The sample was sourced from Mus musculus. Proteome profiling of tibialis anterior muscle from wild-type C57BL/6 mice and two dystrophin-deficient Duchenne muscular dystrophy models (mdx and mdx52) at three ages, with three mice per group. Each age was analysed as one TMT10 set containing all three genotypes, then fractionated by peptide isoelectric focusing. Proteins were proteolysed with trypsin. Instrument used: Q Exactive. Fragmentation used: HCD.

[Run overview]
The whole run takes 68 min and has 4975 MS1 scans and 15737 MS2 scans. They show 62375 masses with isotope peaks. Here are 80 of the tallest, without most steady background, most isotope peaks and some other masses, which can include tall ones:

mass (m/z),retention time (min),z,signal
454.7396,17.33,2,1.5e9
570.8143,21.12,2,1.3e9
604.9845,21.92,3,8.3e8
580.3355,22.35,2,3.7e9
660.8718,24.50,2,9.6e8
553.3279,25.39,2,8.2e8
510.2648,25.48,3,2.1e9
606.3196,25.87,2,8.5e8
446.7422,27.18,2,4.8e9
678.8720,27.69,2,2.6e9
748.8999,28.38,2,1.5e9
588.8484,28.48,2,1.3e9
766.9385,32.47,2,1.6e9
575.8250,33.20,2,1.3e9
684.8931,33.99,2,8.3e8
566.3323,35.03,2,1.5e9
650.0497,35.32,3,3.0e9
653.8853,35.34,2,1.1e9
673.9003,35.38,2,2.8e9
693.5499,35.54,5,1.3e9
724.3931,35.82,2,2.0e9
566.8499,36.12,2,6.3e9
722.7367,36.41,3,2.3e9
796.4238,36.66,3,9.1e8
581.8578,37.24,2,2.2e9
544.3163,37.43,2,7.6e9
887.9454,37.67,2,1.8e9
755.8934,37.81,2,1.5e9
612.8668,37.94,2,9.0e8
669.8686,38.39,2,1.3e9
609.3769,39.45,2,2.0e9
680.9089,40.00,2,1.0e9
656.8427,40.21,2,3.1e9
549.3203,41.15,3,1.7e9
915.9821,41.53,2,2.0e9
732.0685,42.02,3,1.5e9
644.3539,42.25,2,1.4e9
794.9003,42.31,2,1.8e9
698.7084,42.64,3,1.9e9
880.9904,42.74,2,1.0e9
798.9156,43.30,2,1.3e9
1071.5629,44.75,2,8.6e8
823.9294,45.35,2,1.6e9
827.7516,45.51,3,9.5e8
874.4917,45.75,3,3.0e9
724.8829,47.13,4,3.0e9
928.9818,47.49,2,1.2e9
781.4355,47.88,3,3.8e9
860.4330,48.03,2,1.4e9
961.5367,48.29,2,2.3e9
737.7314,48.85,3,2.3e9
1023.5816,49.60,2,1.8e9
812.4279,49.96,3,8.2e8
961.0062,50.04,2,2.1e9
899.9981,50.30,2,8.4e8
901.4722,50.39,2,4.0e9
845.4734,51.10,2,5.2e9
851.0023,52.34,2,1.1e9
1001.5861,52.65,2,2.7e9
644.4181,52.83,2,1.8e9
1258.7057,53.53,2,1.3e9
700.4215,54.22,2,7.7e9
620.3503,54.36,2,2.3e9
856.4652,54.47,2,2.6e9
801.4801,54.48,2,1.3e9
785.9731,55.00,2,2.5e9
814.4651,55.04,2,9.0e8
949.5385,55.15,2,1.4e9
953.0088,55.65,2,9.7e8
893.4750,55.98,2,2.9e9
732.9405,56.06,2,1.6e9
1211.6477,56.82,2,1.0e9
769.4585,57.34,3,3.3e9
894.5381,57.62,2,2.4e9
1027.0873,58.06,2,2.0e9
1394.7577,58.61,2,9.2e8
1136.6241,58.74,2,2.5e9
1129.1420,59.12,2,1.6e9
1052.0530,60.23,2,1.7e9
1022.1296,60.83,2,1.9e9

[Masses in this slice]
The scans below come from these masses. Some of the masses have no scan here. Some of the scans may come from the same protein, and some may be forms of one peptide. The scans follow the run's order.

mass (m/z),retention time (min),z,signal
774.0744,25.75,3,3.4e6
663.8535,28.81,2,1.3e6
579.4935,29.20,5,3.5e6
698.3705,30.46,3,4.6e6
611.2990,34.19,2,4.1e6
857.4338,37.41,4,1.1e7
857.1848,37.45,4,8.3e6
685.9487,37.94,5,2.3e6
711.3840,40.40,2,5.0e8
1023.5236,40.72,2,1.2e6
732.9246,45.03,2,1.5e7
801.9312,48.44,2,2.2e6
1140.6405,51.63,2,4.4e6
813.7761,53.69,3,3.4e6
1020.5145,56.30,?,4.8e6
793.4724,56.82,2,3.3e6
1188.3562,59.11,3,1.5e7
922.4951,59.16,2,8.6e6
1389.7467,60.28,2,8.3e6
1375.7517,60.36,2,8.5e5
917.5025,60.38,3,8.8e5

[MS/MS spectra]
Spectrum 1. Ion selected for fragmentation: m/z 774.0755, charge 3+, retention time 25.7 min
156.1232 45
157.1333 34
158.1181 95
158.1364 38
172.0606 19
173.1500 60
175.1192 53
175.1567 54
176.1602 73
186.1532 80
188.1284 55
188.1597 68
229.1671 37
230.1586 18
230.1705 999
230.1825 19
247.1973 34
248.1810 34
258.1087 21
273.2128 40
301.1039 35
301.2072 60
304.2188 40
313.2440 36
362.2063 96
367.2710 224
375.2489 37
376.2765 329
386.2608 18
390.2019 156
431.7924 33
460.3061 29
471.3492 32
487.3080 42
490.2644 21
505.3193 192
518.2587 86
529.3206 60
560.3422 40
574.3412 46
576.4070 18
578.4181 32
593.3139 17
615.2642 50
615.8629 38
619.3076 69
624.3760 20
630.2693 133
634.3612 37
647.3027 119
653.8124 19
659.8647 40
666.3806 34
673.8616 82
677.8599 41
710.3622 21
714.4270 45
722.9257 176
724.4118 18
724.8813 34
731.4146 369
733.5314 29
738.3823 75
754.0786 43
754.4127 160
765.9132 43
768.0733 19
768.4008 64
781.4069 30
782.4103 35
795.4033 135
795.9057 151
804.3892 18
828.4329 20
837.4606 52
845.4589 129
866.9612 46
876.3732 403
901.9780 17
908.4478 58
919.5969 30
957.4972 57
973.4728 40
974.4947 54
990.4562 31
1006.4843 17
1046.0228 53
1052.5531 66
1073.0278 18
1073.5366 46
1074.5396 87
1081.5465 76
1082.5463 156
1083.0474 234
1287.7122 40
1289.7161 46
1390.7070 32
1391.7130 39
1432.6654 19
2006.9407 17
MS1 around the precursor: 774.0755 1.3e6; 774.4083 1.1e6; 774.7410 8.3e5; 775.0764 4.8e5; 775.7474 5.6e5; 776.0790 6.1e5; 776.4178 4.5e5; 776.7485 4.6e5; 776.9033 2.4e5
Ions assigned: 376.2765 (y1 +K(+229.16)), 505.3193 (y2 +E), 634.3612 (y3 +E), 731.4146 (y4 +P), 845.4589 (y5 +N), 974.4947 (y6 +E), 666.3806 (y7++ +K(+229.16)), 722.9257 (y8++ +I), 837.4606 (y11++ +GGD), 901.9780 (y12++ +E), 390.2019 (b1 +(+229.16)-C(+57.02)), 518.2587 (b2 +Q), 647.3027 (b3 +E), 876.3732 (b6 +GGD), 673.8616 (b8++ +IK(+229.16)), 738.3823 (b9++ +E), 795.4033 (b10++ +N), 908.4478 (b12++ +PE), 487.3080 (y2-H2O), 828.4329 (y5-NH3), 957.4972 (y13-NH3++), 362.2063 (a1), 490.2644 (a2), 619.3076 (a3), 768.0733 (parent-H2O+++), 768.4008 (parent-NH3+++), 230.1705 (whole tag), 795.9057 (b10++ iso1)
Assignment: (+229.16)-C(+57.02)QEGGDIK(+229.16)ENPEEK(+229.16)
Assignment confidence: very strong
Runners-up: none

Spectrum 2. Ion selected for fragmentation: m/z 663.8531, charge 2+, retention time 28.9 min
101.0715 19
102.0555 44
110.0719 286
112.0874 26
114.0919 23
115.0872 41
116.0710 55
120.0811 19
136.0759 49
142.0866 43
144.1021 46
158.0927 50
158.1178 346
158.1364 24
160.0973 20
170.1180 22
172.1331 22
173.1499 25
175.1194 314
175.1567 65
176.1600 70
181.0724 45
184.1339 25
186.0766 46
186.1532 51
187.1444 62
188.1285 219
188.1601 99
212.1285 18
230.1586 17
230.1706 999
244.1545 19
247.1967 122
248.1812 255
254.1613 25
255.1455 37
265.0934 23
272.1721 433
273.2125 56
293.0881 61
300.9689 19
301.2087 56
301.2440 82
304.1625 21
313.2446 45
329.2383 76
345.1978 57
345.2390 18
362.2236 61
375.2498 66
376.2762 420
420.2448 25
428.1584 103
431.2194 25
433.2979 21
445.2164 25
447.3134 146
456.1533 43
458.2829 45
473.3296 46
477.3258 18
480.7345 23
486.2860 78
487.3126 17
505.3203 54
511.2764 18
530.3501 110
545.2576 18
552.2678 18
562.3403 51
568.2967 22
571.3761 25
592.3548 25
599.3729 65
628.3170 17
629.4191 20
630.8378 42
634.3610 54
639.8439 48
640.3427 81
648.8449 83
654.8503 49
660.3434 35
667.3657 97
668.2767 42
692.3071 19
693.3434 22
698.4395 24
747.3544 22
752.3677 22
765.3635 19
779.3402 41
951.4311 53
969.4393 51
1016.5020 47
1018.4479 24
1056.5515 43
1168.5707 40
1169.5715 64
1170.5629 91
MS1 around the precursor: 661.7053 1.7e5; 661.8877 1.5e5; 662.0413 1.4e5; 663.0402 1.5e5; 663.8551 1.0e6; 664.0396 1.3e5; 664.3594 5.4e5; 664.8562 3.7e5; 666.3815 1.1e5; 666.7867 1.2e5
Ions assigned: 376.2762 (y1 +K(+229.16)), 477.3258 (y2 +T), 345.1978 (b1 +(+229.16)-D), 692.3071 (b3 +W(+31.99)E), 779.3402 (b4 +S), 951.4311 (b6 +AT), 530.3501 (y3-H2O), 545.2576 (b2-H2O), 654.8503 (parent-H2O++), 102.0555 (Imm-E), 230.1706 (whole tag)
Assignment: (+229.16)-DW(+31.99)ESATK(+229.16)
Assignment confidence: weak
Runners-up: none

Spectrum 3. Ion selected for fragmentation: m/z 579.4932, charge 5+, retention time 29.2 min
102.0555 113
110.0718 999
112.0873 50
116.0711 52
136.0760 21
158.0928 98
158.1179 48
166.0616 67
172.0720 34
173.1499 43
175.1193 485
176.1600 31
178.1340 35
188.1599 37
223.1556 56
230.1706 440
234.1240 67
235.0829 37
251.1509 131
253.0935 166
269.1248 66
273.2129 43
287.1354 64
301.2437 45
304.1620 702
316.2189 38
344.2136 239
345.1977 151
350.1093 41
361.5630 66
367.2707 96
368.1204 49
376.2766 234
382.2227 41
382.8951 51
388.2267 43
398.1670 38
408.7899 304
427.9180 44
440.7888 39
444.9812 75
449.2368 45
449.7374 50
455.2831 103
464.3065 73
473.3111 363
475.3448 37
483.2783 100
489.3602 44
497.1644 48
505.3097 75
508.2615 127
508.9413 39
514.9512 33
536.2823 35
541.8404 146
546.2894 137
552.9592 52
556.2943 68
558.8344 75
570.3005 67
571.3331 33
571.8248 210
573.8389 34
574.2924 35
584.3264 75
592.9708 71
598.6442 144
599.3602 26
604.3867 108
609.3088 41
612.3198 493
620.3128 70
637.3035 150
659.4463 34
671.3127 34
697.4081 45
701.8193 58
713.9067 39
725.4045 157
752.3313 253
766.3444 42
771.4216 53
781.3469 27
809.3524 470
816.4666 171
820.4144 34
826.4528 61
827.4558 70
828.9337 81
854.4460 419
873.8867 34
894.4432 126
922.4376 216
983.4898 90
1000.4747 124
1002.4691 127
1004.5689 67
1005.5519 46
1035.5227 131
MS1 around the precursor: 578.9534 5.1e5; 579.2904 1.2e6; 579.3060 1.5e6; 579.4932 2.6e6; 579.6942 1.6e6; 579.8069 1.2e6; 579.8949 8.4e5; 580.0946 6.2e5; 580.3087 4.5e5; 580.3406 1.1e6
Ions assigned: 376.2766 (y1 +K(+229.16)), 367.2707 (y2++ +K(+229.16)), 440.7888 (y3++ +M(+15.99)), 505.3097 (y4++ +E), 573.8389 (y5++ +H), 382.8951 (y5+++), 574.2924 (y10+++), 345.1977 (b1 +(+229.16)-D), 508.2615 (b2 +Y), 637.3035 (b3 +E), 752.3313 (b4 +D), 809.3524 (b5 +G), 922.4376 (b6 +I), 1035.5227 (b7 +L), 701.8193 (b10++ +HDD), 766.3444 (b11++ +E), 873.8867 (b13++ +TN), 408.7899 (y3-CH4SO++), 473.3111 (y4-CH4SO++), 541.8404 (y5-CH4SO++), 609.3088 (a3), 894.4432 (a6), 368.1204 (HDD internal), 497.1644 (HDDE internal), 102.0555 (Imm-E), 110.0718 (Imm-H), 136.0760 (Imm-Y), 230.1706 (whole tag)
Assignment: (+229.16)-DYEDGILHDDETNHEM(+15.99)K(+229.16)K(+229.16) as its M+1 isotope
Assignment confidence: very strong
Runners-up: none

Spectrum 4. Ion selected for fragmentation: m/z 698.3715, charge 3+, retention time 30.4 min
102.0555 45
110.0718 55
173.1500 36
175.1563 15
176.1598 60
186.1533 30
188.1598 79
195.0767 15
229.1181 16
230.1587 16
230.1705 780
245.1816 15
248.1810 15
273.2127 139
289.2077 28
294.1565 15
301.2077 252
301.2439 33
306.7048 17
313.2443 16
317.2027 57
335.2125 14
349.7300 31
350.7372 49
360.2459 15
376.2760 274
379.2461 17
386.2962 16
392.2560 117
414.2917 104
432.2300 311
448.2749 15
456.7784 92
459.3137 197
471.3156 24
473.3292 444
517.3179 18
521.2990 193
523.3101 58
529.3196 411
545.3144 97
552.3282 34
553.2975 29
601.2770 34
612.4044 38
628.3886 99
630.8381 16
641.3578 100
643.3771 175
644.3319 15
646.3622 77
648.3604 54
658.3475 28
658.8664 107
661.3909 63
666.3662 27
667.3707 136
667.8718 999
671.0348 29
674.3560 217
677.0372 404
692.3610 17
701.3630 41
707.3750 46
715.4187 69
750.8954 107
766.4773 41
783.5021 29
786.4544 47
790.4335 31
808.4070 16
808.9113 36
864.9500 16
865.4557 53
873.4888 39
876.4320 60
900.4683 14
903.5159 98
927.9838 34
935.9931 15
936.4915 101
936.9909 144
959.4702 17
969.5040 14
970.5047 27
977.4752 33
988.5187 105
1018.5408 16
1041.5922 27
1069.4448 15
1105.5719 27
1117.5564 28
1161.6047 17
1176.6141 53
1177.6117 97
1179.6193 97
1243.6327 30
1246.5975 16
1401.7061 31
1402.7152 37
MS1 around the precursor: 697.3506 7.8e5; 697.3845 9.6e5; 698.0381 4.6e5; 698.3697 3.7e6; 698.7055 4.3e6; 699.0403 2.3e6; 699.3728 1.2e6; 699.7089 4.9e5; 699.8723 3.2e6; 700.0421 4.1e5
Ions assigned: 376.2760 (y1 +K(+229.16)), 473.3292 (y2 +P), 350.7372 (y4++ +AR), 553.2975 (y7++ +EEM(+15.99)), 301.2077 (b1 +(+229.16)-A), 414.2917 (b2 +L), 529.3196 (b3 +D), 628.3886 (b4 +V), 715.4187 (b5 +S), 786.4544 (b6 +A), 873.4888 (b7 +S), 988.5187 (b8 +D), 1117.5564 (b9 +E), 1246.5975 (b10 +E), 612.4044 (y3-NH3), 306.7048 (y3-NH3++), 783.5021 (y5-CH4SO), 1041.5922 (y7-CH4SO), 521.2990 (y7-CH4SO++), 970.5047 (b8-H2O), 273.2127 (a1), 386.2962 (a2), 677.0372 (parent-CH4SO+++), 692.3610 (parent-H2O+++), 102.0555 (Imm-E), 230.1705 (whole tag)
Assignment: (+229.16)-ALDVSASDEEM(+15.99)ARPK(+229.16)
Assignment confidence: very strong
Runners-up: none

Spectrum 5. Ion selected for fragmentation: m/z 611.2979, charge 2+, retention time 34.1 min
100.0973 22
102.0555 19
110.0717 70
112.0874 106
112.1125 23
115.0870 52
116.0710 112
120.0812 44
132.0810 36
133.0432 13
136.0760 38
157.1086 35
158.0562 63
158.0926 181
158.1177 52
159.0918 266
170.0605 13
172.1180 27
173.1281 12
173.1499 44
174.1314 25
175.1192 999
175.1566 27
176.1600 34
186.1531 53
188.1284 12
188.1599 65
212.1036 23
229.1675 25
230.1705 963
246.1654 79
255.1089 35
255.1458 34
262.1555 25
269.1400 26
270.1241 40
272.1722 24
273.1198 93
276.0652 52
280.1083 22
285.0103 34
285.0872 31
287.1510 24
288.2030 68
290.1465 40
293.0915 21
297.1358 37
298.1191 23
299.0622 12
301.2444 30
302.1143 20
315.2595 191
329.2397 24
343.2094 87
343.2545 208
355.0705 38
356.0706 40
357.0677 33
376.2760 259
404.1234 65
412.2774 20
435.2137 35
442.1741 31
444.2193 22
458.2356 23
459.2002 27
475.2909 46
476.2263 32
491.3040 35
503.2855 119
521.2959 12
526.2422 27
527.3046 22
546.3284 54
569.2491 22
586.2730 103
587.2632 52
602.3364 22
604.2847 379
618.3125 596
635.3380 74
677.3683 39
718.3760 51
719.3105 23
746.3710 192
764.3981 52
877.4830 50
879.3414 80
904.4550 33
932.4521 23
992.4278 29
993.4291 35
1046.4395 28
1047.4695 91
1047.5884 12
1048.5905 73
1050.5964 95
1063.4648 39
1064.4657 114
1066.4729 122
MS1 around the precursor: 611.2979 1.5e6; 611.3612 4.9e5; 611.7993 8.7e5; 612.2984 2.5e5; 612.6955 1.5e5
Ions assigned: 175.1192 (y1 +R), 290.1465 (y2 +D), 476.2263 (y3 +W), 604.2847 (y4 +Q), 719.3105 (y5 +D), 879.3414 (y6 +C(+57.02)), 343.2545 (b1 +(+229.16)-I), 503.2855 (b2 +C(+57.02)), 618.3125 (b3 +D), 746.3710 (b4 +Q), 932.4521 (b5 +W), 1047.4695 (b6 +D), 157.1086 (y1-H2O), 158.0926 (y1-NH3), 273.1198 (y2-NH3), 459.2002 (y3-NH3), 586.2730 (y4-H2O), 587.2632 (y4-NH3), 315.2595 (a1), 475.2909 (a2), 718.3760 (a4), 904.4550 (a5), 276.0652 (C(+57.02)D internal), 302.1143 (WD internal), 404.1234 (C(+57.02)DQ internal), 112.0874 (Imm-R-NH3), 133.0432 (Imm-C(cam)), 159.0918 (Imm-W), 230.1705 (whole tag)
Assignment: (+229.16)-IC(+57.02)DQWDR
Assignment confidence: very strong
Runners-up: none

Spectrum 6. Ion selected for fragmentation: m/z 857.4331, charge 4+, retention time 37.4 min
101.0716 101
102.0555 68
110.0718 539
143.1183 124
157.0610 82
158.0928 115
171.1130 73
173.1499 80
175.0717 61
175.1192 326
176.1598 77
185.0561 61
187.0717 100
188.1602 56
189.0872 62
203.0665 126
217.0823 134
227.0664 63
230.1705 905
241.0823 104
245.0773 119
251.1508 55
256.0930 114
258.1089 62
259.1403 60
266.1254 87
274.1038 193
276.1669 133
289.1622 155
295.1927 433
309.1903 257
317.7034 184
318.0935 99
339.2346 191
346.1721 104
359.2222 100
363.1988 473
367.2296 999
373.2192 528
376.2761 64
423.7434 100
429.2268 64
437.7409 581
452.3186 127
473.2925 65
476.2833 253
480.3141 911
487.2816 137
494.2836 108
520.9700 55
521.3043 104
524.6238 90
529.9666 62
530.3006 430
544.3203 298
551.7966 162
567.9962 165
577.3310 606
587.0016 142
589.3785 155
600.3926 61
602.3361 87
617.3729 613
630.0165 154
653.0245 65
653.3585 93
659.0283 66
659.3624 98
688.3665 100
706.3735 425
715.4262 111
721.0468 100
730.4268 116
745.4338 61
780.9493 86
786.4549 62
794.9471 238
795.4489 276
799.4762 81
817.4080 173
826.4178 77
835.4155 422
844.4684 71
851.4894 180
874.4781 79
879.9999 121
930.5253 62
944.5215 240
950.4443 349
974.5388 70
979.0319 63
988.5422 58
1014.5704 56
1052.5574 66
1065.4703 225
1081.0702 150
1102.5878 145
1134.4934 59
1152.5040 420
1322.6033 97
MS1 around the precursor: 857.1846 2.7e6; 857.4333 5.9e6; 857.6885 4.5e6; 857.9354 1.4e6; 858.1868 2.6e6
Ions assigned: 175.1192 (y1 +R), 276.1669 (y2 +T), 363.1988 (y3 +S), 476.2833 (y4 +I), 577.3310 (y5 +T), 706.3735 (y6 +E), 835.4155 (y7 +E), 950.4443 (y8 +D), 1065.4703 (y9 +D), 1152.5040 (y10 +S), 1322.6033 (y12 +GL), 367.2296 (b1 +(+229.16)-H), 480.3141 (b2 +I), 617.3729 (b3 +H), 309.1903 (b3++), 745.4338 (b4 +Q), 373.2192 (b4++), 874.4781 (b5 +E), 437.7409 (b5++), 494.2836 (b6++ +L), 1102.5878 (b7 +D), 551.7966 (b7++), 730.4268 (b8++ +K(+229.16)), 487.2816 (b8+++), 794.9471 (b9++ +E), 530.3006 (b9+++), 851.4894 (b10++ +L), 567.9962 (b10+++), 879.9999 (b11++ +G), 587.0016 (b11+++), 944.5215 (b12++ +E), 630.0165 (b12+++), 659.0283 (b13+++ +S), 1052.5574 (b14++ +E), 1081.0702 (b15++ +G), 721.0468 (b15+++), 158.0928 (y1-NH3), 259.1403 (y2-NH3), 346.1721 (y3-NH3), 688.3665 (y6-H2O), 817.4080 (y7-H2O), 1134.4934 (y10-H2O), 429.2268 (b5-NH3++), 979.0319 (b13-H2O++), 339.2346 (a1), 452.3186 (a2), 589.3785 (a3), 143.1183 (LG-CO internal), 171.1130 (LG internal), 175.0717 (SD-CO internal), 185.0561 (SD-H2O internal), 187.0717 (GE internal), 189.0872 (ST internal), 203.0665 (SD internal), 217.0823 (ES internal), 227.0664 (DE-H2O internal), 245.0773 (DE internal), 251.1508 (IH internal), 256.0930 (GES-H2O internal), 258.1089 (QE internal), 266.1254 (HQ internal), 274.1038 (GES internal), 318.0935 (SDD internal), 473.2925 (DK(+229.16) internal), 600.3926 (K(+229.16)EL internal), 602.3361 (DK(+229.16)E internal), 101.0716 (Imm-Q), 102.0555 (Imm-E), 110.0718 (Imm-H), 230.1705 (whole tag), 659.3624 (b13+++ iso1), 795.4489 (b9++ iso1)
Assignment: (+229.16)-HIHQELDK(+229.16)ELGESEGLSDDEETISTR as its M+1 isotope
Assignment confidence: very strong
Runners-up: none

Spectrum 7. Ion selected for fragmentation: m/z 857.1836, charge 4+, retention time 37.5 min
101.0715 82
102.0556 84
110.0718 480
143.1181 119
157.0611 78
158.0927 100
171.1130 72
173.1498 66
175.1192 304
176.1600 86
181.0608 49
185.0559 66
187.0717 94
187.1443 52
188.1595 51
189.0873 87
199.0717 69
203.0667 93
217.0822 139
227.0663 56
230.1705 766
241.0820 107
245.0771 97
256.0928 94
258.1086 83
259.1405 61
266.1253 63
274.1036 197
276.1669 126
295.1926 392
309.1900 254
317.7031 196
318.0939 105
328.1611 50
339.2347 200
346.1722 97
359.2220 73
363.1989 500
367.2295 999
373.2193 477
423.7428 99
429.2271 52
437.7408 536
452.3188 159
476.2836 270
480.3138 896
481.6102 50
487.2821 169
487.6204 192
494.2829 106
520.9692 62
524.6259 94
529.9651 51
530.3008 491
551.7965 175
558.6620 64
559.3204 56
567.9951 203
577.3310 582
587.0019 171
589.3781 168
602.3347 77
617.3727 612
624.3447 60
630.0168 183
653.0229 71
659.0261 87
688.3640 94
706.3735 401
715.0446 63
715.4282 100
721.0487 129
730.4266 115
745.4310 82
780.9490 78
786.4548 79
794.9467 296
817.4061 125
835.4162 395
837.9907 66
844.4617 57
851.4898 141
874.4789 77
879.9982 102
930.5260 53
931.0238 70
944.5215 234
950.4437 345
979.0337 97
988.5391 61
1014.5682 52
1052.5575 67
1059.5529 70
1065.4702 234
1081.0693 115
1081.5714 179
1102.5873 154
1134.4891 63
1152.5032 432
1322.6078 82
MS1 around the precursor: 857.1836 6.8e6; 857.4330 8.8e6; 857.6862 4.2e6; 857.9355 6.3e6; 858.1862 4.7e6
Ions assigned: 175.1192 (y1 +R), 276.1669 (y2 +T), 363.1989 (y3 +S), 476.2836 (y4 +I), 577.3310 (y5 +T), 706.3735 (y6 +E), 835.4162 (y7 +E), 950.4437 (y8 +D), 1065.4702 (y9 +D), 1152.5032 (y10 +S), 1322.6078 (y12 +GL), 367.2295 (b1 +(+229.16)-H), 480.3138 (b2 +I), 617.3727 (b3 +H), 309.1900 (b3++), 745.4310 (b4 +Q), 373.2193 (b4++), 874.4789 (b5 +E), 437.7408 (b5++), 494.2829 (b6++ +L), 1102.5873 (b7 +D), 551.7965 (b7++), 730.4266 (b8++ +K(+229.16)), 487.2821 (b8+++), 794.9467 (b9++ +E), 530.3008 (b9+++), 851.4898 (b10++ +L), 567.9951 (b10+++), 879.9982 (b11++ +G), 587.0019 (b11+++), 944.5215 (b12++ +E), 630.0168 (b12+++), 659.0261 (b13+++ +S), 1052.5575 (b14++ +E), 1081.0693 (b15++ +G), 721.0487 (b15+++), 158.0927 (y1-NH3), 259.1405 (y2-NH3), 346.1722 (y3-NH3), 559.3204 (y5-H2O), 688.3640 (y6-H2O), 817.4061 (y7-H2O), 1134.4891 (y10-H2O), 429.2271 (b5-NH3++), 979.0337 (b13-H2O++), 339.2347 (a1), 452.3188 (a2), 589.3781 (a3), 143.1181 (LG-CO internal), 171.1130 (LG internal), 185.0559 (SD-H2O internal), 187.0717 (GE internal), 189.0873 (ST internal), 199.0717 (ES-H2O internal), 203.0667 (SD internal), 217.0822 (ES internal), 227.0663 (DE-H2O internal), 245.0771 (DE internal), 256.0928 (GES-H2O internal), 258.1086 (QE internal), 266.1253 (HQ internal), 274.1036 (GES internal), 318.0939 (SDD internal), 602.3347 (DK(+229.16)E internal), 101.0715 (Imm-Q), 102.0556 (Imm-E), 110.0718 (Imm-H), 230.1705 (whole tag), 487.6204 (b8+++ iso1), 1081.5714 (b15++ iso1)
Assignment: (+229.16)-HIHQELDK(+229.16)ELGESEGLSDDEETISTR
Assignment confidence: very strong
Runners-up: none

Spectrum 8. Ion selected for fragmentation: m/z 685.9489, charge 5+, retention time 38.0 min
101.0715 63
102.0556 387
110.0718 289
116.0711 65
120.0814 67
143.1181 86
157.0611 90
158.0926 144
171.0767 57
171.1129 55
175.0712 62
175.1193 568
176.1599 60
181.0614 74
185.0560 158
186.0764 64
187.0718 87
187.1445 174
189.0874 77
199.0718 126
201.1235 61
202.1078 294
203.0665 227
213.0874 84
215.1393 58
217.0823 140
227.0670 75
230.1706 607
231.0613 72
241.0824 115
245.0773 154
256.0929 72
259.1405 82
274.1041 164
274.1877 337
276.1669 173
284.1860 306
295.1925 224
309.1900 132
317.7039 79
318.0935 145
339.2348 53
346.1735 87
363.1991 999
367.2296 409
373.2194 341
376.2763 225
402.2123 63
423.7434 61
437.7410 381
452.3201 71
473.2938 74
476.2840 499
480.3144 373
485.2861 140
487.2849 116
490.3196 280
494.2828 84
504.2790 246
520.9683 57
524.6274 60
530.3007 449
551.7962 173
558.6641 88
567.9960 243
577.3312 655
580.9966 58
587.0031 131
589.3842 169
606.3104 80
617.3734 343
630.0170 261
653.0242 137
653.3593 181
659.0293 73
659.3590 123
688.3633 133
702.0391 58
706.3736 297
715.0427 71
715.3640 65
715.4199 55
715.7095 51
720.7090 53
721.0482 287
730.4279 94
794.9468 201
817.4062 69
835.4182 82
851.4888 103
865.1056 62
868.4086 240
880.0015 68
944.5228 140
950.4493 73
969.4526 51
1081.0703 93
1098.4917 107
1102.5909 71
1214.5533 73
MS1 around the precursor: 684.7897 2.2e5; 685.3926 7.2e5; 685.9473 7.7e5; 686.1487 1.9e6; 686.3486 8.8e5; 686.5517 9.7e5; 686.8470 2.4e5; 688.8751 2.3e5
Same neutral mass as scan 7, at another charge. The peaks in common include that scan's y1, y2, y3, y4, y5, y6, y7 and y8.
Ions assigned: 175.1193 (y1 +R), 276.1669 (y2 +T), 363.1991 (y3 +S), 476.2840 (y4 +I), 577.3312 (y5 +T), 706.3736 (y6 +E), 835.4182 (y7 +E), 950.4493 (y8 +D), 367.2296 (b1 +(+229.16)-H), 480.3144 (b2 +I), 617.3734 (b3 +H), 309.1900 (b3++), 373.2194 (b4++ +Q), 437.7410 (b5++ +E), 494.2828 (b6++ +L), 1102.5909 (b7 +D), 551.7962 (b7++), 730.4279 (b8++ +K(+229.16)), 487.2849 (b8+++), 794.9468 (b9++ +E), 530.3007 (b9+++), 851.4888 (b10++ +L), 567.9960 (b10+++), 880.0015 (b11++ +G), 587.0031 (b11+++), 944.5228 (b12++ +E), 630.0170 (b12+++), 659.0293 (b13+++ +S), 702.0391 (b14+++ +E), 1081.0703 (b15++ +G), 721.0482 (b15+++), 158.0926 (y1-NH3), 259.1405 (y2-NH3), 346.1735 (y3-NH3), 688.3633 (y6-H2O), 817.4062 (y7-H2O), 339.2348 (a1), 452.3201 (a2), 589.3842 (a3), 143.1181 (LG-CO internal), 171.0767 (ST-H2O internal), 171.1129 (LG internal), 175.0712 (SD-CO internal), 185.0560 (SD-H2O internal), 187.0718 (GE internal), 187.1445 (TI-CO internal), 189.0874 (ST internal), 199.0718 (ES-H2O internal), 201.1235 (LS internal), 203.0665 (SD internal), 215.1393 (TI internal), 217.0823 (ES internal), 227.0670 (DE-H2O internal), 231.0613 (DD internal), 245.0773 (DE internal), 256.0929 (GES-H2O internal), 274.1041 (GES internal), 318.0935 (SDD internal), 473.2938 (DK(+229.16) internal), 715.4199 (ELDK(+229.16) internal), 101.0715 (Imm-Q), 102.0556 (Imm-E), 110.0718 (Imm-H), 230.1706 (whole tag), 659.3590 (b13+++ iso1)
Assignment: (+229.16)-HIHQELDK(+229.16)ELGESEGLSDDEETISTR
Assignment confidence: very strong
Runners-up: none

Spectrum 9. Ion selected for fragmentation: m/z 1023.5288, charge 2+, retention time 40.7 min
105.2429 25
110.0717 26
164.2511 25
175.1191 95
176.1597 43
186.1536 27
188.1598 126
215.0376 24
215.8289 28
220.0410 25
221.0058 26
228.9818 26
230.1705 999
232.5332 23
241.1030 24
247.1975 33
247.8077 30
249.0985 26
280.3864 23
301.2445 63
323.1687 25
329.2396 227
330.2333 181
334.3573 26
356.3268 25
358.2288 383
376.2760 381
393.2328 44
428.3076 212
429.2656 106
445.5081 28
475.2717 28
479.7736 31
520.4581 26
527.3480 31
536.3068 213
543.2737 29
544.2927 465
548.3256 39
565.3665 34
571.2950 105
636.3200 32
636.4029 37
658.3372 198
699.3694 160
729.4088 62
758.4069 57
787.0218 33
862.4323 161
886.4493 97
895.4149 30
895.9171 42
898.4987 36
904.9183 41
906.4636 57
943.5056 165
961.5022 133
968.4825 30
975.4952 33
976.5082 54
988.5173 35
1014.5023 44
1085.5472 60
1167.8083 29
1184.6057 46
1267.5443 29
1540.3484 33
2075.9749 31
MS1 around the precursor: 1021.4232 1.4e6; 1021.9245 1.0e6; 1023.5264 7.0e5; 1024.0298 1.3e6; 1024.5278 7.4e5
Ions assigned: 376.2760 (y1 +K(+229.16)), 536.3068 (y2 +C(+57.02)), 699.3694 (y3 +Y), 862.4323 (y4 +Y), 961.5022 (y5 +V), 358.2288 (b1 +(+229.16)-Q), 429.2656 (b2 +A), 544.2927 (b3 +D), 658.3372 (b4 +N), 886.4493 (b6 +VE), 1014.5023 (b7 +Q), 1085.5472 (b8 +A), 1184.6057 (b9 +V), 636.3200 (y8-H2O++), 330.2333 (a1), 230.1705 (whole tag)
Assignment: (+229.16)-QADNVEQAVYYC(+57.02)K(+229.16)
Assignment confidence: very strong
Runners-up: none

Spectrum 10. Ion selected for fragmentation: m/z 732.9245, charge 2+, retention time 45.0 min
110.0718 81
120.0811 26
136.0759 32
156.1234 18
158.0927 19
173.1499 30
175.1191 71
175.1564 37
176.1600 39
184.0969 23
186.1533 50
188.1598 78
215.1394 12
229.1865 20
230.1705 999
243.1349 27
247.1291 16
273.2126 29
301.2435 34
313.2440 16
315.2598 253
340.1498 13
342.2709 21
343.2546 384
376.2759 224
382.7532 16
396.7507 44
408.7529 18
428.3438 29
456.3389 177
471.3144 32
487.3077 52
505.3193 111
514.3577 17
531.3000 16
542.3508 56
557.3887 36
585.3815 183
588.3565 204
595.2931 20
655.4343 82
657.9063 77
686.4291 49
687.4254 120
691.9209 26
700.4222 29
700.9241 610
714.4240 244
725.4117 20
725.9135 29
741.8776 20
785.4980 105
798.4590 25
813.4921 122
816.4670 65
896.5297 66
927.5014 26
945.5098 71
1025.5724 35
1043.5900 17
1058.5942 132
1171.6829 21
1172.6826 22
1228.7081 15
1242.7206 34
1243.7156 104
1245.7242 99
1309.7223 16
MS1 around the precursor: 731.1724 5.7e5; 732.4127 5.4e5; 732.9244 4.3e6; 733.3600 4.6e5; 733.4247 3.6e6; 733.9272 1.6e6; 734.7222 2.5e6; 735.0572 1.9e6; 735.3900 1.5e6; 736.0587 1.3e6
Ions assigned: 376.2759 (y1 +K(+229.16)), 505.3193 (y2 +E), 343.2546 (b1 +(+229.16)-I), 456.3389 (b2 +L), 585.3815 (b3 +E), 714.4240 (b4 +E), 813.4921 (b5 +V), 487.3077 (y2-H2O), 588.3565 (y3-CH4SO), 687.4254 (y4-CH4SO), 816.4670 (y5-CH4SO), 945.5098 (y6-CH4SO), 1058.5942 (y7-CH4SO), 896.5297 (b6-CH4SO), 1025.5724 (b7-CH4SO), 315.2598 (a1), 428.3438 (a2), 557.3887 (a3), 686.4291 (a4), 785.4980 (a5), 700.9241 (parent-CH4SO++), 230.1705 (whole tag)
Assignment: (+229.16)-ILEEVM(+15.99)EK(+229.16)
Assignment confidence: very strong
Runners-up: none

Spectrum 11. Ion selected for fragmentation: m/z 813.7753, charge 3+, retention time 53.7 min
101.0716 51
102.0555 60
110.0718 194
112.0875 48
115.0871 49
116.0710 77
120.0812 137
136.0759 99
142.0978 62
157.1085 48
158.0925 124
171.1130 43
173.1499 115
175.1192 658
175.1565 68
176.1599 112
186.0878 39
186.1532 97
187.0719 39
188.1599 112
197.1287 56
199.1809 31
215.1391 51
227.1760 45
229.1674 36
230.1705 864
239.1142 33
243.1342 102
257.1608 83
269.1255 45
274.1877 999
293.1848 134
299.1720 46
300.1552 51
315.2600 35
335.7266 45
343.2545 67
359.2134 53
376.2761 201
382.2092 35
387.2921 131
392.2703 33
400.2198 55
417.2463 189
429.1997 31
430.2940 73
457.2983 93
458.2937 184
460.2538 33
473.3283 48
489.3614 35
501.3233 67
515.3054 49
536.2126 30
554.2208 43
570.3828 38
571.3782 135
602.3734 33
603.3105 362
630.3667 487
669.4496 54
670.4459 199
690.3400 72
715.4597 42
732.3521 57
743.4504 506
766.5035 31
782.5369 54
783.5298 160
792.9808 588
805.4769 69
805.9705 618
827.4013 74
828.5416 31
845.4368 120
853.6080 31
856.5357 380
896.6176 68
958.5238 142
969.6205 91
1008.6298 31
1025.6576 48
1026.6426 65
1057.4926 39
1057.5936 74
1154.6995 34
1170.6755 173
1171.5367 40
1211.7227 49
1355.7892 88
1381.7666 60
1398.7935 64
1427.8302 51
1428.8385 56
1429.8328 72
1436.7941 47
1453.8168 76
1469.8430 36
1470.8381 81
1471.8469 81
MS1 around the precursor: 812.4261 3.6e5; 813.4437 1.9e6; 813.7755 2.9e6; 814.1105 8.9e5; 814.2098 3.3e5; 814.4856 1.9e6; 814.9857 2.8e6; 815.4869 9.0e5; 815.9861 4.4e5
Ions assigned: 175.1192 (y1 +R), 274.1877 (y2 +V), 460.2538 (y4 +AD), 690.3400 (y6 +TE), 827.4013 (y7 +H), 1057.4926 (y9 +TE), 1171.5367 (y10 +N), 343.2545 (b1 +(+229.16)-L), 501.3233 (b3 +SA), 630.3667 (b4 +E), 743.4504 (b5 +L), 856.5357 (b6 +L), 969.6205 (b7 +L), 1026.6426 (b8 +G), 1154.6995 (b9 +Q), 157.1085 (y1-H2O), 158.0925 (y1-NH3), 257.1608 (y2-NH3), 1008.6298 (b8-H2O), 315.2600 (a1), 473.3283 (a3), 602.3734 (a4), 715.4597 (a5), 828.5416 (a6), 299.1720 (LGQ internal), 101.0716 (Imm-Q), 102.0555 (Imm-E), 110.0718 (Imm-H), 112.0875 (Imm-R-NH3), 230.1705 (whole tag)
Assignment: (+229.16)-LSAELLLGQLNTEHTEADVR as its M+1 isotope
Assignment confidence: very strong
Runners-up: none

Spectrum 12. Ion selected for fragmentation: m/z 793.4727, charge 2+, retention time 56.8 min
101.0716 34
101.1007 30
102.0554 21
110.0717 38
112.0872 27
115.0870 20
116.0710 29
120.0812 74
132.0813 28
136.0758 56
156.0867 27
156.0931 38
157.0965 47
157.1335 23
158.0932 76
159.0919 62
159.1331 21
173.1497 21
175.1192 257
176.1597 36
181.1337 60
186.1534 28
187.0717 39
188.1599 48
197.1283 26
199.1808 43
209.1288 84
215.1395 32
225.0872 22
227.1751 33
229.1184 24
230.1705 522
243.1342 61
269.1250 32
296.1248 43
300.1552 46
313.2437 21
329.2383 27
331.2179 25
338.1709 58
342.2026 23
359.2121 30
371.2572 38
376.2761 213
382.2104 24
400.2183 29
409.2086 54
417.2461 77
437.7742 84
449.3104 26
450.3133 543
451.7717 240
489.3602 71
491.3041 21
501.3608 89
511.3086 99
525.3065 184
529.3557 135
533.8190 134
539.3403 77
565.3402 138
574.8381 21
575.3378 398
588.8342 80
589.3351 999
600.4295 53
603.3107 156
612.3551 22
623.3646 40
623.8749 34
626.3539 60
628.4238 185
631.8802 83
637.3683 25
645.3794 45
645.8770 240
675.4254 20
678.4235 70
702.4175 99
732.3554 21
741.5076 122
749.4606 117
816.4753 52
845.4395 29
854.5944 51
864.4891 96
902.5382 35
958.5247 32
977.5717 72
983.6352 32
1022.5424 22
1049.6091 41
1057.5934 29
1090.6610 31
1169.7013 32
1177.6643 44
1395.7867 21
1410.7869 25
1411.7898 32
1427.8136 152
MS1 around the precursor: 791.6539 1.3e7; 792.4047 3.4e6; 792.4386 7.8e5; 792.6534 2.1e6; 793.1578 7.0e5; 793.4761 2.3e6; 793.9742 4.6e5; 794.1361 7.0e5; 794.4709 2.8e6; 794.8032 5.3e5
Ions assigned: 175.1192 (y1 +R), 529.3557 (y4 +R(+14.02)LA), 628.4238 (y5 +V), 741.5076 (y6 +L), 371.2572 (y6++), 854.5944 (y7 +L), 983.6352 (y8 +E), 359.2121 (b1 +(+229.16)-E), 603.3107 (b3 +M(+15.99)P), 732.3554 (b4 +E), 845.4395 (b5 +L), 958.5247 (b6 +L), 1057.5934 (b7 +V), 158.0932 (y1-NH3), 331.2179 (a1), 102.0554 (Imm-E), 112.0872 (Imm-R-NH3), 230.1705 (whole tag)
Assignment: (+229.16)-EM(+15.99)PELLVR(+14.02)LAR
Assignment confidence: very weak
Runners-up: none

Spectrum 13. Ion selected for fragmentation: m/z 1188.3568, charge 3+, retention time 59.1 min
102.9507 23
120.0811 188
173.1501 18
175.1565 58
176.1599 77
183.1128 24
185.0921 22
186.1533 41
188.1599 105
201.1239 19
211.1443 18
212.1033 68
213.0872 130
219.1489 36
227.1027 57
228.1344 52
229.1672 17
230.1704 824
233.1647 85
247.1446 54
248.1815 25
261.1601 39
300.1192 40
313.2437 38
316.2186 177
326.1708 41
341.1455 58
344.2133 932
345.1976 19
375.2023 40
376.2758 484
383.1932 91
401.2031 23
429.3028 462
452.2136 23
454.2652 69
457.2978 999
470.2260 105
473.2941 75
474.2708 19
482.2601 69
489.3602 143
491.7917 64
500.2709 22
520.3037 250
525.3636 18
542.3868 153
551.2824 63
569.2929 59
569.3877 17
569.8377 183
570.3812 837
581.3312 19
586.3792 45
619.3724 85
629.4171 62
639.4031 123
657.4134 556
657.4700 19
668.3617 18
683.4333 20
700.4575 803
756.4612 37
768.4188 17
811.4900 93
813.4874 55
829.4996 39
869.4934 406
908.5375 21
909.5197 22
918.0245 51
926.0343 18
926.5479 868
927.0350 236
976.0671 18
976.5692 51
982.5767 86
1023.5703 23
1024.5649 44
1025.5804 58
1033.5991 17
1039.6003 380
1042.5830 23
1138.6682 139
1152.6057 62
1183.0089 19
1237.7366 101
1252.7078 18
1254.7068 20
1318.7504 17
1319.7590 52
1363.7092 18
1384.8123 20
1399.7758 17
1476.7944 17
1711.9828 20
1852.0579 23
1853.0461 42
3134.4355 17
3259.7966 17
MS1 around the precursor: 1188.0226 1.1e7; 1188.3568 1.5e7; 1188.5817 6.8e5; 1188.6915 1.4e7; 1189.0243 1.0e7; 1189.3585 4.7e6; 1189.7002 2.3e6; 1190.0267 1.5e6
Ions assigned: 376.2758 (y1 +K(+229.16)), 489.3602 (y2 +I), 700.4575 (y4 +PN), 829.4996 (y5 +E), 926.5479 (y6 +P), 756.4612 (y9++ +LK(+229.16)D), 813.4874 (y10++ +N), 1852.0579 (y12 +PE), 976.0671 (y13++ +V), 344.2133 (b1 +(+229.16)-N), 457.2978 (b2 +L), 570.3812 (b3 +I), 657.4134 (b4 +S), 869.4934 (b6 +PD), 982.5767 (b7 +L), 1039.6003 (b8 +G), 1138.6682 (b9 +V), 1237.7366 (b10 +V), 1384.8123 (b11 +F), 1318.7504 (b20++), 586.3792 (y3-NH3), 683.4333 (y4-NH3), 811.4900 (y5-H2O), 908.5375 (y6-H2O), 909.5197 (y6-NH3), 1023.5703 (y7-H2O), 918.0245 (y12-NH3++), 639.4031 (b4-H2O), 316.2186 (a1), 429.3028 (a2), 542.3868 (a3), 629.4171 (a4), 183.1128 (IS-H2O internal), 185.0921 (SP internal), 201.1239 (IS internal), 212.1033 (PN internal), 213.0872 (PD internal), 219.1489 (VF-CO internal), 227.1027 (PE internal), 228.1344 (LN internal), 233.1647 (FL-CO internal), 247.1446 (VF internal), 261.1601 (FL internal), 300.1192 (SPD internal), 326.1708 (PDL internal), 341.1455 (PEN internal), 375.2023 (FLN internal), 383.1932 (PDLG internal), 473.2941 (K(+229.16)D internal), 474.2708 (VFLN internal), 482.2601 (PDLGV internal), 551.2824 (PEPNI internal), 581.3312 (PDLGVV internal), 120.0811 (Imm-F), 230.1704 (whole tag), 976.5692 (y13++ iso1), 1024.5649 (y7-H2O iso1), 1853.0461 (y12 iso1)
Assignment: (+229.16)-NLISPDLGVVFLNVPENLK(+229.16)DPEPNIK(+229.16) as its M+1 isotope
Assignment confidence: moderate
Runners-up: (+229.16)-NLISPDLGVVFLN(+0.98)VPENLK(+229.16)DPEPNIK(+229.16), very weak
Deamidation and a 13C precursor both add about 1 Da.

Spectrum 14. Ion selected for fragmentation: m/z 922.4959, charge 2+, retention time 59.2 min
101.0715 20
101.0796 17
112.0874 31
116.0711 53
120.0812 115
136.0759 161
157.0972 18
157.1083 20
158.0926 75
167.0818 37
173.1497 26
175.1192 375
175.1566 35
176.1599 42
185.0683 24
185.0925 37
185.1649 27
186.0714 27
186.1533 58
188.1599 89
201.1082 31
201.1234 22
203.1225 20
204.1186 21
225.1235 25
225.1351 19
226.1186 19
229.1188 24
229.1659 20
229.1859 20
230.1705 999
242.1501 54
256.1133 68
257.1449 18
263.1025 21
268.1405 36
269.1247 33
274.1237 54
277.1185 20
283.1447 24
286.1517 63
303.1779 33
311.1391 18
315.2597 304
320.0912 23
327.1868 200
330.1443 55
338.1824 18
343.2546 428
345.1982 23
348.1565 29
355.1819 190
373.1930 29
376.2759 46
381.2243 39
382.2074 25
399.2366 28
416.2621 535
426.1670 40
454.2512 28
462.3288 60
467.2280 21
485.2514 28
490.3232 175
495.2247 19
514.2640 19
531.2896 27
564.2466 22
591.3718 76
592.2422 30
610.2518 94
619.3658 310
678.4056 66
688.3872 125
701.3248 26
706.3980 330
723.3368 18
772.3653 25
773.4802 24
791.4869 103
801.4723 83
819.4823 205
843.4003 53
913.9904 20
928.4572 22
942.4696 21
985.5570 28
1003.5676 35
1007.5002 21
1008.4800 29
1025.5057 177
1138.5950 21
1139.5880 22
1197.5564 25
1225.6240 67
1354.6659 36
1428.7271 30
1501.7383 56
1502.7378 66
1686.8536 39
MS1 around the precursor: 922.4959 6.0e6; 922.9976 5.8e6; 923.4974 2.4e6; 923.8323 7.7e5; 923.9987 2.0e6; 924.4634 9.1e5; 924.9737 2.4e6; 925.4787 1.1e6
Ions assigned: 175.1192 (y1 +R), 303.1779 (y2 +Q), 416.2621 (y3 +L), 531.2896 (y4 +D), 928.4572 (y7 +SYF), 1025.5057 (y8 +P), 1138.5950 (y9 +L), 1225.6240 (y10 +S), 1354.6659 (y11 +E), 1501.7383 (y12 +F), 343.2546 (b1 +(+229.16)-L), 490.3232 (b2 +F), 619.3658 (b3 +E), 706.3980 (b4 +S), 819.4823 (b5 +L), 1003.5676 (b7 +PS), 1428.7271 (b10 +YFD), 157.1083 (y1-H2O), 158.0926 (y1-NH3), 286.1517 (y2-NH3), 399.2366 (y3-NH3), 514.2640 (y4-NH3), 1007.5002 (y8-H2O), 1008.4800 (y8-NH3), 688.3872 (b4-H2O), 801.4723 (b5-H2O), 985.5570 (b7-H2O), 315.2597 (a1), 462.3288 (a2), 591.3718 (a3), 678.4056 (a4), 791.4869 (a5), 157.0972 (PS-CO internal), 167.0818 (PS-H2O internal), 185.0925 (PS internal), 201.1234 (SL internal), 229.1188 (DL internal), 242.1501 (LQ internal), 263.1025 (FD internal), 277.1185 (FE internal), 283.1447 (YF-CO internal), 311.1391 (YF internal), 330.1443 (PSY-H2O internal), 348.1565 (PSY internal), 426.1670 (YFD internal), 495.2247 (PSYF internal), 610.2518 (PSYFD internal), 723.3368 (PSYFDL internal), 101.0715 (Imm-Q), 112.0874 (Imm-R-NH3), 120.0812 (Imm-F), 136.0759 (Imm-Y), 230.1705 (whole tag), 1502.7378 (y12 iso1)
Assignment: (+229.16)-LFESLPSYFDLQR
Assignment confidence: very strong
Runners-up: none

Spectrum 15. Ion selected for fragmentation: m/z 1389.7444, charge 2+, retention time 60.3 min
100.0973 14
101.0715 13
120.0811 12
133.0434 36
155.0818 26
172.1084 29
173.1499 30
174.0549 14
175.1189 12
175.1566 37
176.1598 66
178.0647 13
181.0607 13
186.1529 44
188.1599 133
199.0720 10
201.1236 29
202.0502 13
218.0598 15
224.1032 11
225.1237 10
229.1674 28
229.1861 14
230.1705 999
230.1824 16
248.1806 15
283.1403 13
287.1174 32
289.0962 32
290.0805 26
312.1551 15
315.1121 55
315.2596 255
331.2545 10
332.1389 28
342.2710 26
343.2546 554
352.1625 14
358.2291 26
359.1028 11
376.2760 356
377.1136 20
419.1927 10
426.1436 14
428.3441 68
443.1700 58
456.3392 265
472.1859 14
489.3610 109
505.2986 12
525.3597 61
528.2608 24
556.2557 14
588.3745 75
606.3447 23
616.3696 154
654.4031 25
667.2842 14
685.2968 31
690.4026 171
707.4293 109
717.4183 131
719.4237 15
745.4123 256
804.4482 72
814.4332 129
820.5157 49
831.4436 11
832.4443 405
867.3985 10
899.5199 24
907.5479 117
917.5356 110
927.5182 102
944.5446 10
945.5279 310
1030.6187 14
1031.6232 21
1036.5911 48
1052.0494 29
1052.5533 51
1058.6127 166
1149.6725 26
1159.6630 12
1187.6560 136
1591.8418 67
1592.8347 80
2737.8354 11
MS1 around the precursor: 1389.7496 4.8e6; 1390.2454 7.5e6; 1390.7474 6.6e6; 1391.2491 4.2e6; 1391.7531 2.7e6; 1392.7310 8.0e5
Ions assigned: 376.2760 (y1 +K(+229.16)), 489.3610 (y2 +I), 707.4293 (y3 +W(+31.99)), 820.5157 (y4 +L), 907.5479 (y5 +S), 1036.5911 (y6 +E), 1149.6725 (y7 +L), 1591.8418 (y11), 343.2546 (b1 +(+229.16)-L), 456.3392 (b2 +L), 616.3696 (b3 +C(+57.02)), 745.4123 (b4 +E), 832.4443 (b5 +S), 945.5279 (b6 +L), 1058.6127 (b7 +L), 1187.6560 (b8 +E), 690.4026 (y3-NH3), 814.4332 (b5-H2O), 927.5182 (b6-H2O), 315.2596 (a1), 428.3441 (a2), 588.3745 (a3), 717.4183 (a4), 804.4482 (a5), 917.5356 (a6), 1030.6187 (a7), 1159.6630 (a8), 155.0818 (PG internal), 201.1236 (SL internal), 218.0598 (GC(+57.02) internal), 289.0962 (C(+57.02)Q internal), 290.0805 (C(+57.02)E internal), 315.1121 (PGC(+57.02) internal), 359.1028 (C(+57.02)ES-H2O internal), 377.1136 (C(+57.02)ES internal), 419.1927 (SLW(+31.99) internal), 443.1700 (PGC(+57.02)Q internal), 556.2557 (PGC(+57.02)QL internal), 685.2968 (PGC(+57.02)QLE internal), 101.0715 (Imm-Q), 133.0434 (Imm-C(cam)), 230.1705 (whole tag), 1592.8347 (y11 iso1)
Assignment: (+229.16)-LLC(+57.02)ESLLEPGC(+57.02)QLESLW(+31.99)IK(+229.16)
Assignment confidence: strong
Runners-up: none

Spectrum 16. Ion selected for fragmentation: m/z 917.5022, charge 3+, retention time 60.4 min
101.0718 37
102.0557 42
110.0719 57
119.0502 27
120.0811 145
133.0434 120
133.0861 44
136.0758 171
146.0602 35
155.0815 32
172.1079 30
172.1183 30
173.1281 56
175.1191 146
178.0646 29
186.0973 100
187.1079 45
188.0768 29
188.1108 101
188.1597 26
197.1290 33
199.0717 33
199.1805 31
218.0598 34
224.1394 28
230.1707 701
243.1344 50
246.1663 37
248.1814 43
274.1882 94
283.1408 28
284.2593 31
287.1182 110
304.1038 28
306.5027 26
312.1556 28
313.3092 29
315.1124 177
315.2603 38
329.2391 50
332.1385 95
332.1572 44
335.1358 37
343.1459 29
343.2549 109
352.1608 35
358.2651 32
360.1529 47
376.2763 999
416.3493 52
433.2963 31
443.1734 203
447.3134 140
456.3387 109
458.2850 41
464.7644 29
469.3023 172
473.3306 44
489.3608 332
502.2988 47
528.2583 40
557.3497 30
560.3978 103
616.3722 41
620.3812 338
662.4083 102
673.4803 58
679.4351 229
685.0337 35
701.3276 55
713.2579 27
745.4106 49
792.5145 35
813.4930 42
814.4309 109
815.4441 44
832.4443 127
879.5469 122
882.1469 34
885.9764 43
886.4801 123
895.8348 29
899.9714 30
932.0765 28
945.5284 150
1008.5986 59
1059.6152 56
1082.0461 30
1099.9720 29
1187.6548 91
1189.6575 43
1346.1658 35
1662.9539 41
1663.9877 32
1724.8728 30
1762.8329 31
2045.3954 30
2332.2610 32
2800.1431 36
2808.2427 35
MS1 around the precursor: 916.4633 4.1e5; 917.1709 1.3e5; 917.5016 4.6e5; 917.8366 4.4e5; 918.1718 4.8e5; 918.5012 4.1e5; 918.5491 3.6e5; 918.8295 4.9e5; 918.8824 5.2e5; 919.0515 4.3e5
Compared with scan 15, this peptide measures about 27.99 Da lighter. Shared peaks include that scan's b2, b3, b4, b5, b6, b8, y1 and y2. Shifted by that mass: scan 15's y3 to 679.4351, y4 to 792.5145, y5 to 879.5469, y6 to 1008.5986.
Ions assigned: 376.2763 (y1 +K(+229.16)), 489.3608 (y2 +I), 679.4351 (y3 +W(+3.99)), 792.5145 (y4 +L), 879.5469 (y5 +S), 1008.5986 (y6 +E), 343.2549 (b1 +(+229.16)-L), 456.3387 (b2 +L), 616.3722 (b3 +C(+57.02)), 745.4106 (b4 +E), 832.4443 (b5 +S), 945.5284 (b6 +L), 1187.6548 (b8 +LE), 358.2651 (y1-H2O), 662.4083 (y3-NH3), 814.4309 (b5-H2O), 315.2603 (a1), 315.1124 (PGC(+57.02) internal), 443.1734 (PGC(+57.02)Q internal), 101.0718 (Imm-Q), 102.0557 (Imm-E), 133.0434 (Imm-C(cam)), 230.1707 (whole tag)
Assignment: (+229.16)-LLC(+57.02)ESLLEPGC(+57.02)QLESLW(+3.99)IK(+229.16)
Assignment confidence: strong
Runners-up: none

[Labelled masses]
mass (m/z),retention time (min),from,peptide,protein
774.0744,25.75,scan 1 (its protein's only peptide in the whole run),(+229.16)-C(+57.02)QEGGDIK(+229.16)ENPEEK(+229.16),Jph1 (rests on one peptide)
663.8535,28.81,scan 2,(+229.16)-DW(+31.99)ESATK(+229.16) (only a guess),"Parp4, if the peptide is right"
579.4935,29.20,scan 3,(+229.16)-DYEDGILHDDETNHEM(+15.99)K(+229.16)K(+229.16) as its M+1 isotope,Parp4
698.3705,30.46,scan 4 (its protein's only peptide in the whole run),(+229.16)-ALDVSASDEEM(+15.99)ARPK(+229.16),Apeh (rests on one peptide)
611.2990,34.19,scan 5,(+229.16)-IC(+57.02)DQWDR,Actn2
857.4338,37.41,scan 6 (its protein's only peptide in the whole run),(+229.16)-HIHQELDK(+229.16)ELGESEGLSDDEETISTR as its M+1 isotope,Ank1 (rests on one peptide)
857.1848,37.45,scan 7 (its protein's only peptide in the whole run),(+229.16)-HIHQELDK(+229.16)ELGESEGLSDDEETISTR,Ank1 (rests on one peptide)
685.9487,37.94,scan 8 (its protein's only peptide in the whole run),(+229.16)-HIHQELDK(+229.16)ELGESEGLSDDEETISTR,Ank1 (rests on one peptide)
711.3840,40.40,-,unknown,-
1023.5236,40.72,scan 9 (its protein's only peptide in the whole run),(+229.16)-QADNVEQAVYYC(+57.02)K(+229.16),Adnp (rests on one peptide)
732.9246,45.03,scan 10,(+229.16)-ILEEVM(+15.99)EK(+229.16),Lnpk
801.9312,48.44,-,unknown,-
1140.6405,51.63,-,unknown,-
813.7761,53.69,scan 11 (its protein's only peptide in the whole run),(+229.16)-LSAELLLGQLNTEHTEADVR as its M+1 isotope,Tab1 (rests on one peptide)
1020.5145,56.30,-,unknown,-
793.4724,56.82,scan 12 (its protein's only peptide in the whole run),(+229.16)-EM(+15.99)PELLVR(+14.02)LAR (only a guess),"Pde4dip, if the peptide is right (rests on one peptide)"
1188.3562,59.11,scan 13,(+229.16)-NLISPDLGVVFLNVPENLK(+229.16)DPEPNIK(+229.16) as its M+1 isotope (uncertain),Map1b
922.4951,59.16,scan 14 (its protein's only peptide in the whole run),(+229.16)-LFESLPSYFDLQR,TCAIM (rests on one peptide)
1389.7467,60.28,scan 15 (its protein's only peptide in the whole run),(+229.16)-LLC(+57.02)ESLLEPGC(+57.02)QLESLW(+31.99)IK(+229.16),Rnh1 (rests on one peptide)
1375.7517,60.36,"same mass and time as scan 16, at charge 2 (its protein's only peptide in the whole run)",(+229.16)-LLC(+57.02)ESLLEPGC(+57.02)QLESLW(+3.99)IK(+229.16),Rnh1 (rests on one peptide)
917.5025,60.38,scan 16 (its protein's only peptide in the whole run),(+229.16)-LLC(+57.02)ESLLEPGC(+57.02)QLESLW(+3.99)IK(+229.16),Rnh1 (rests on one peptide)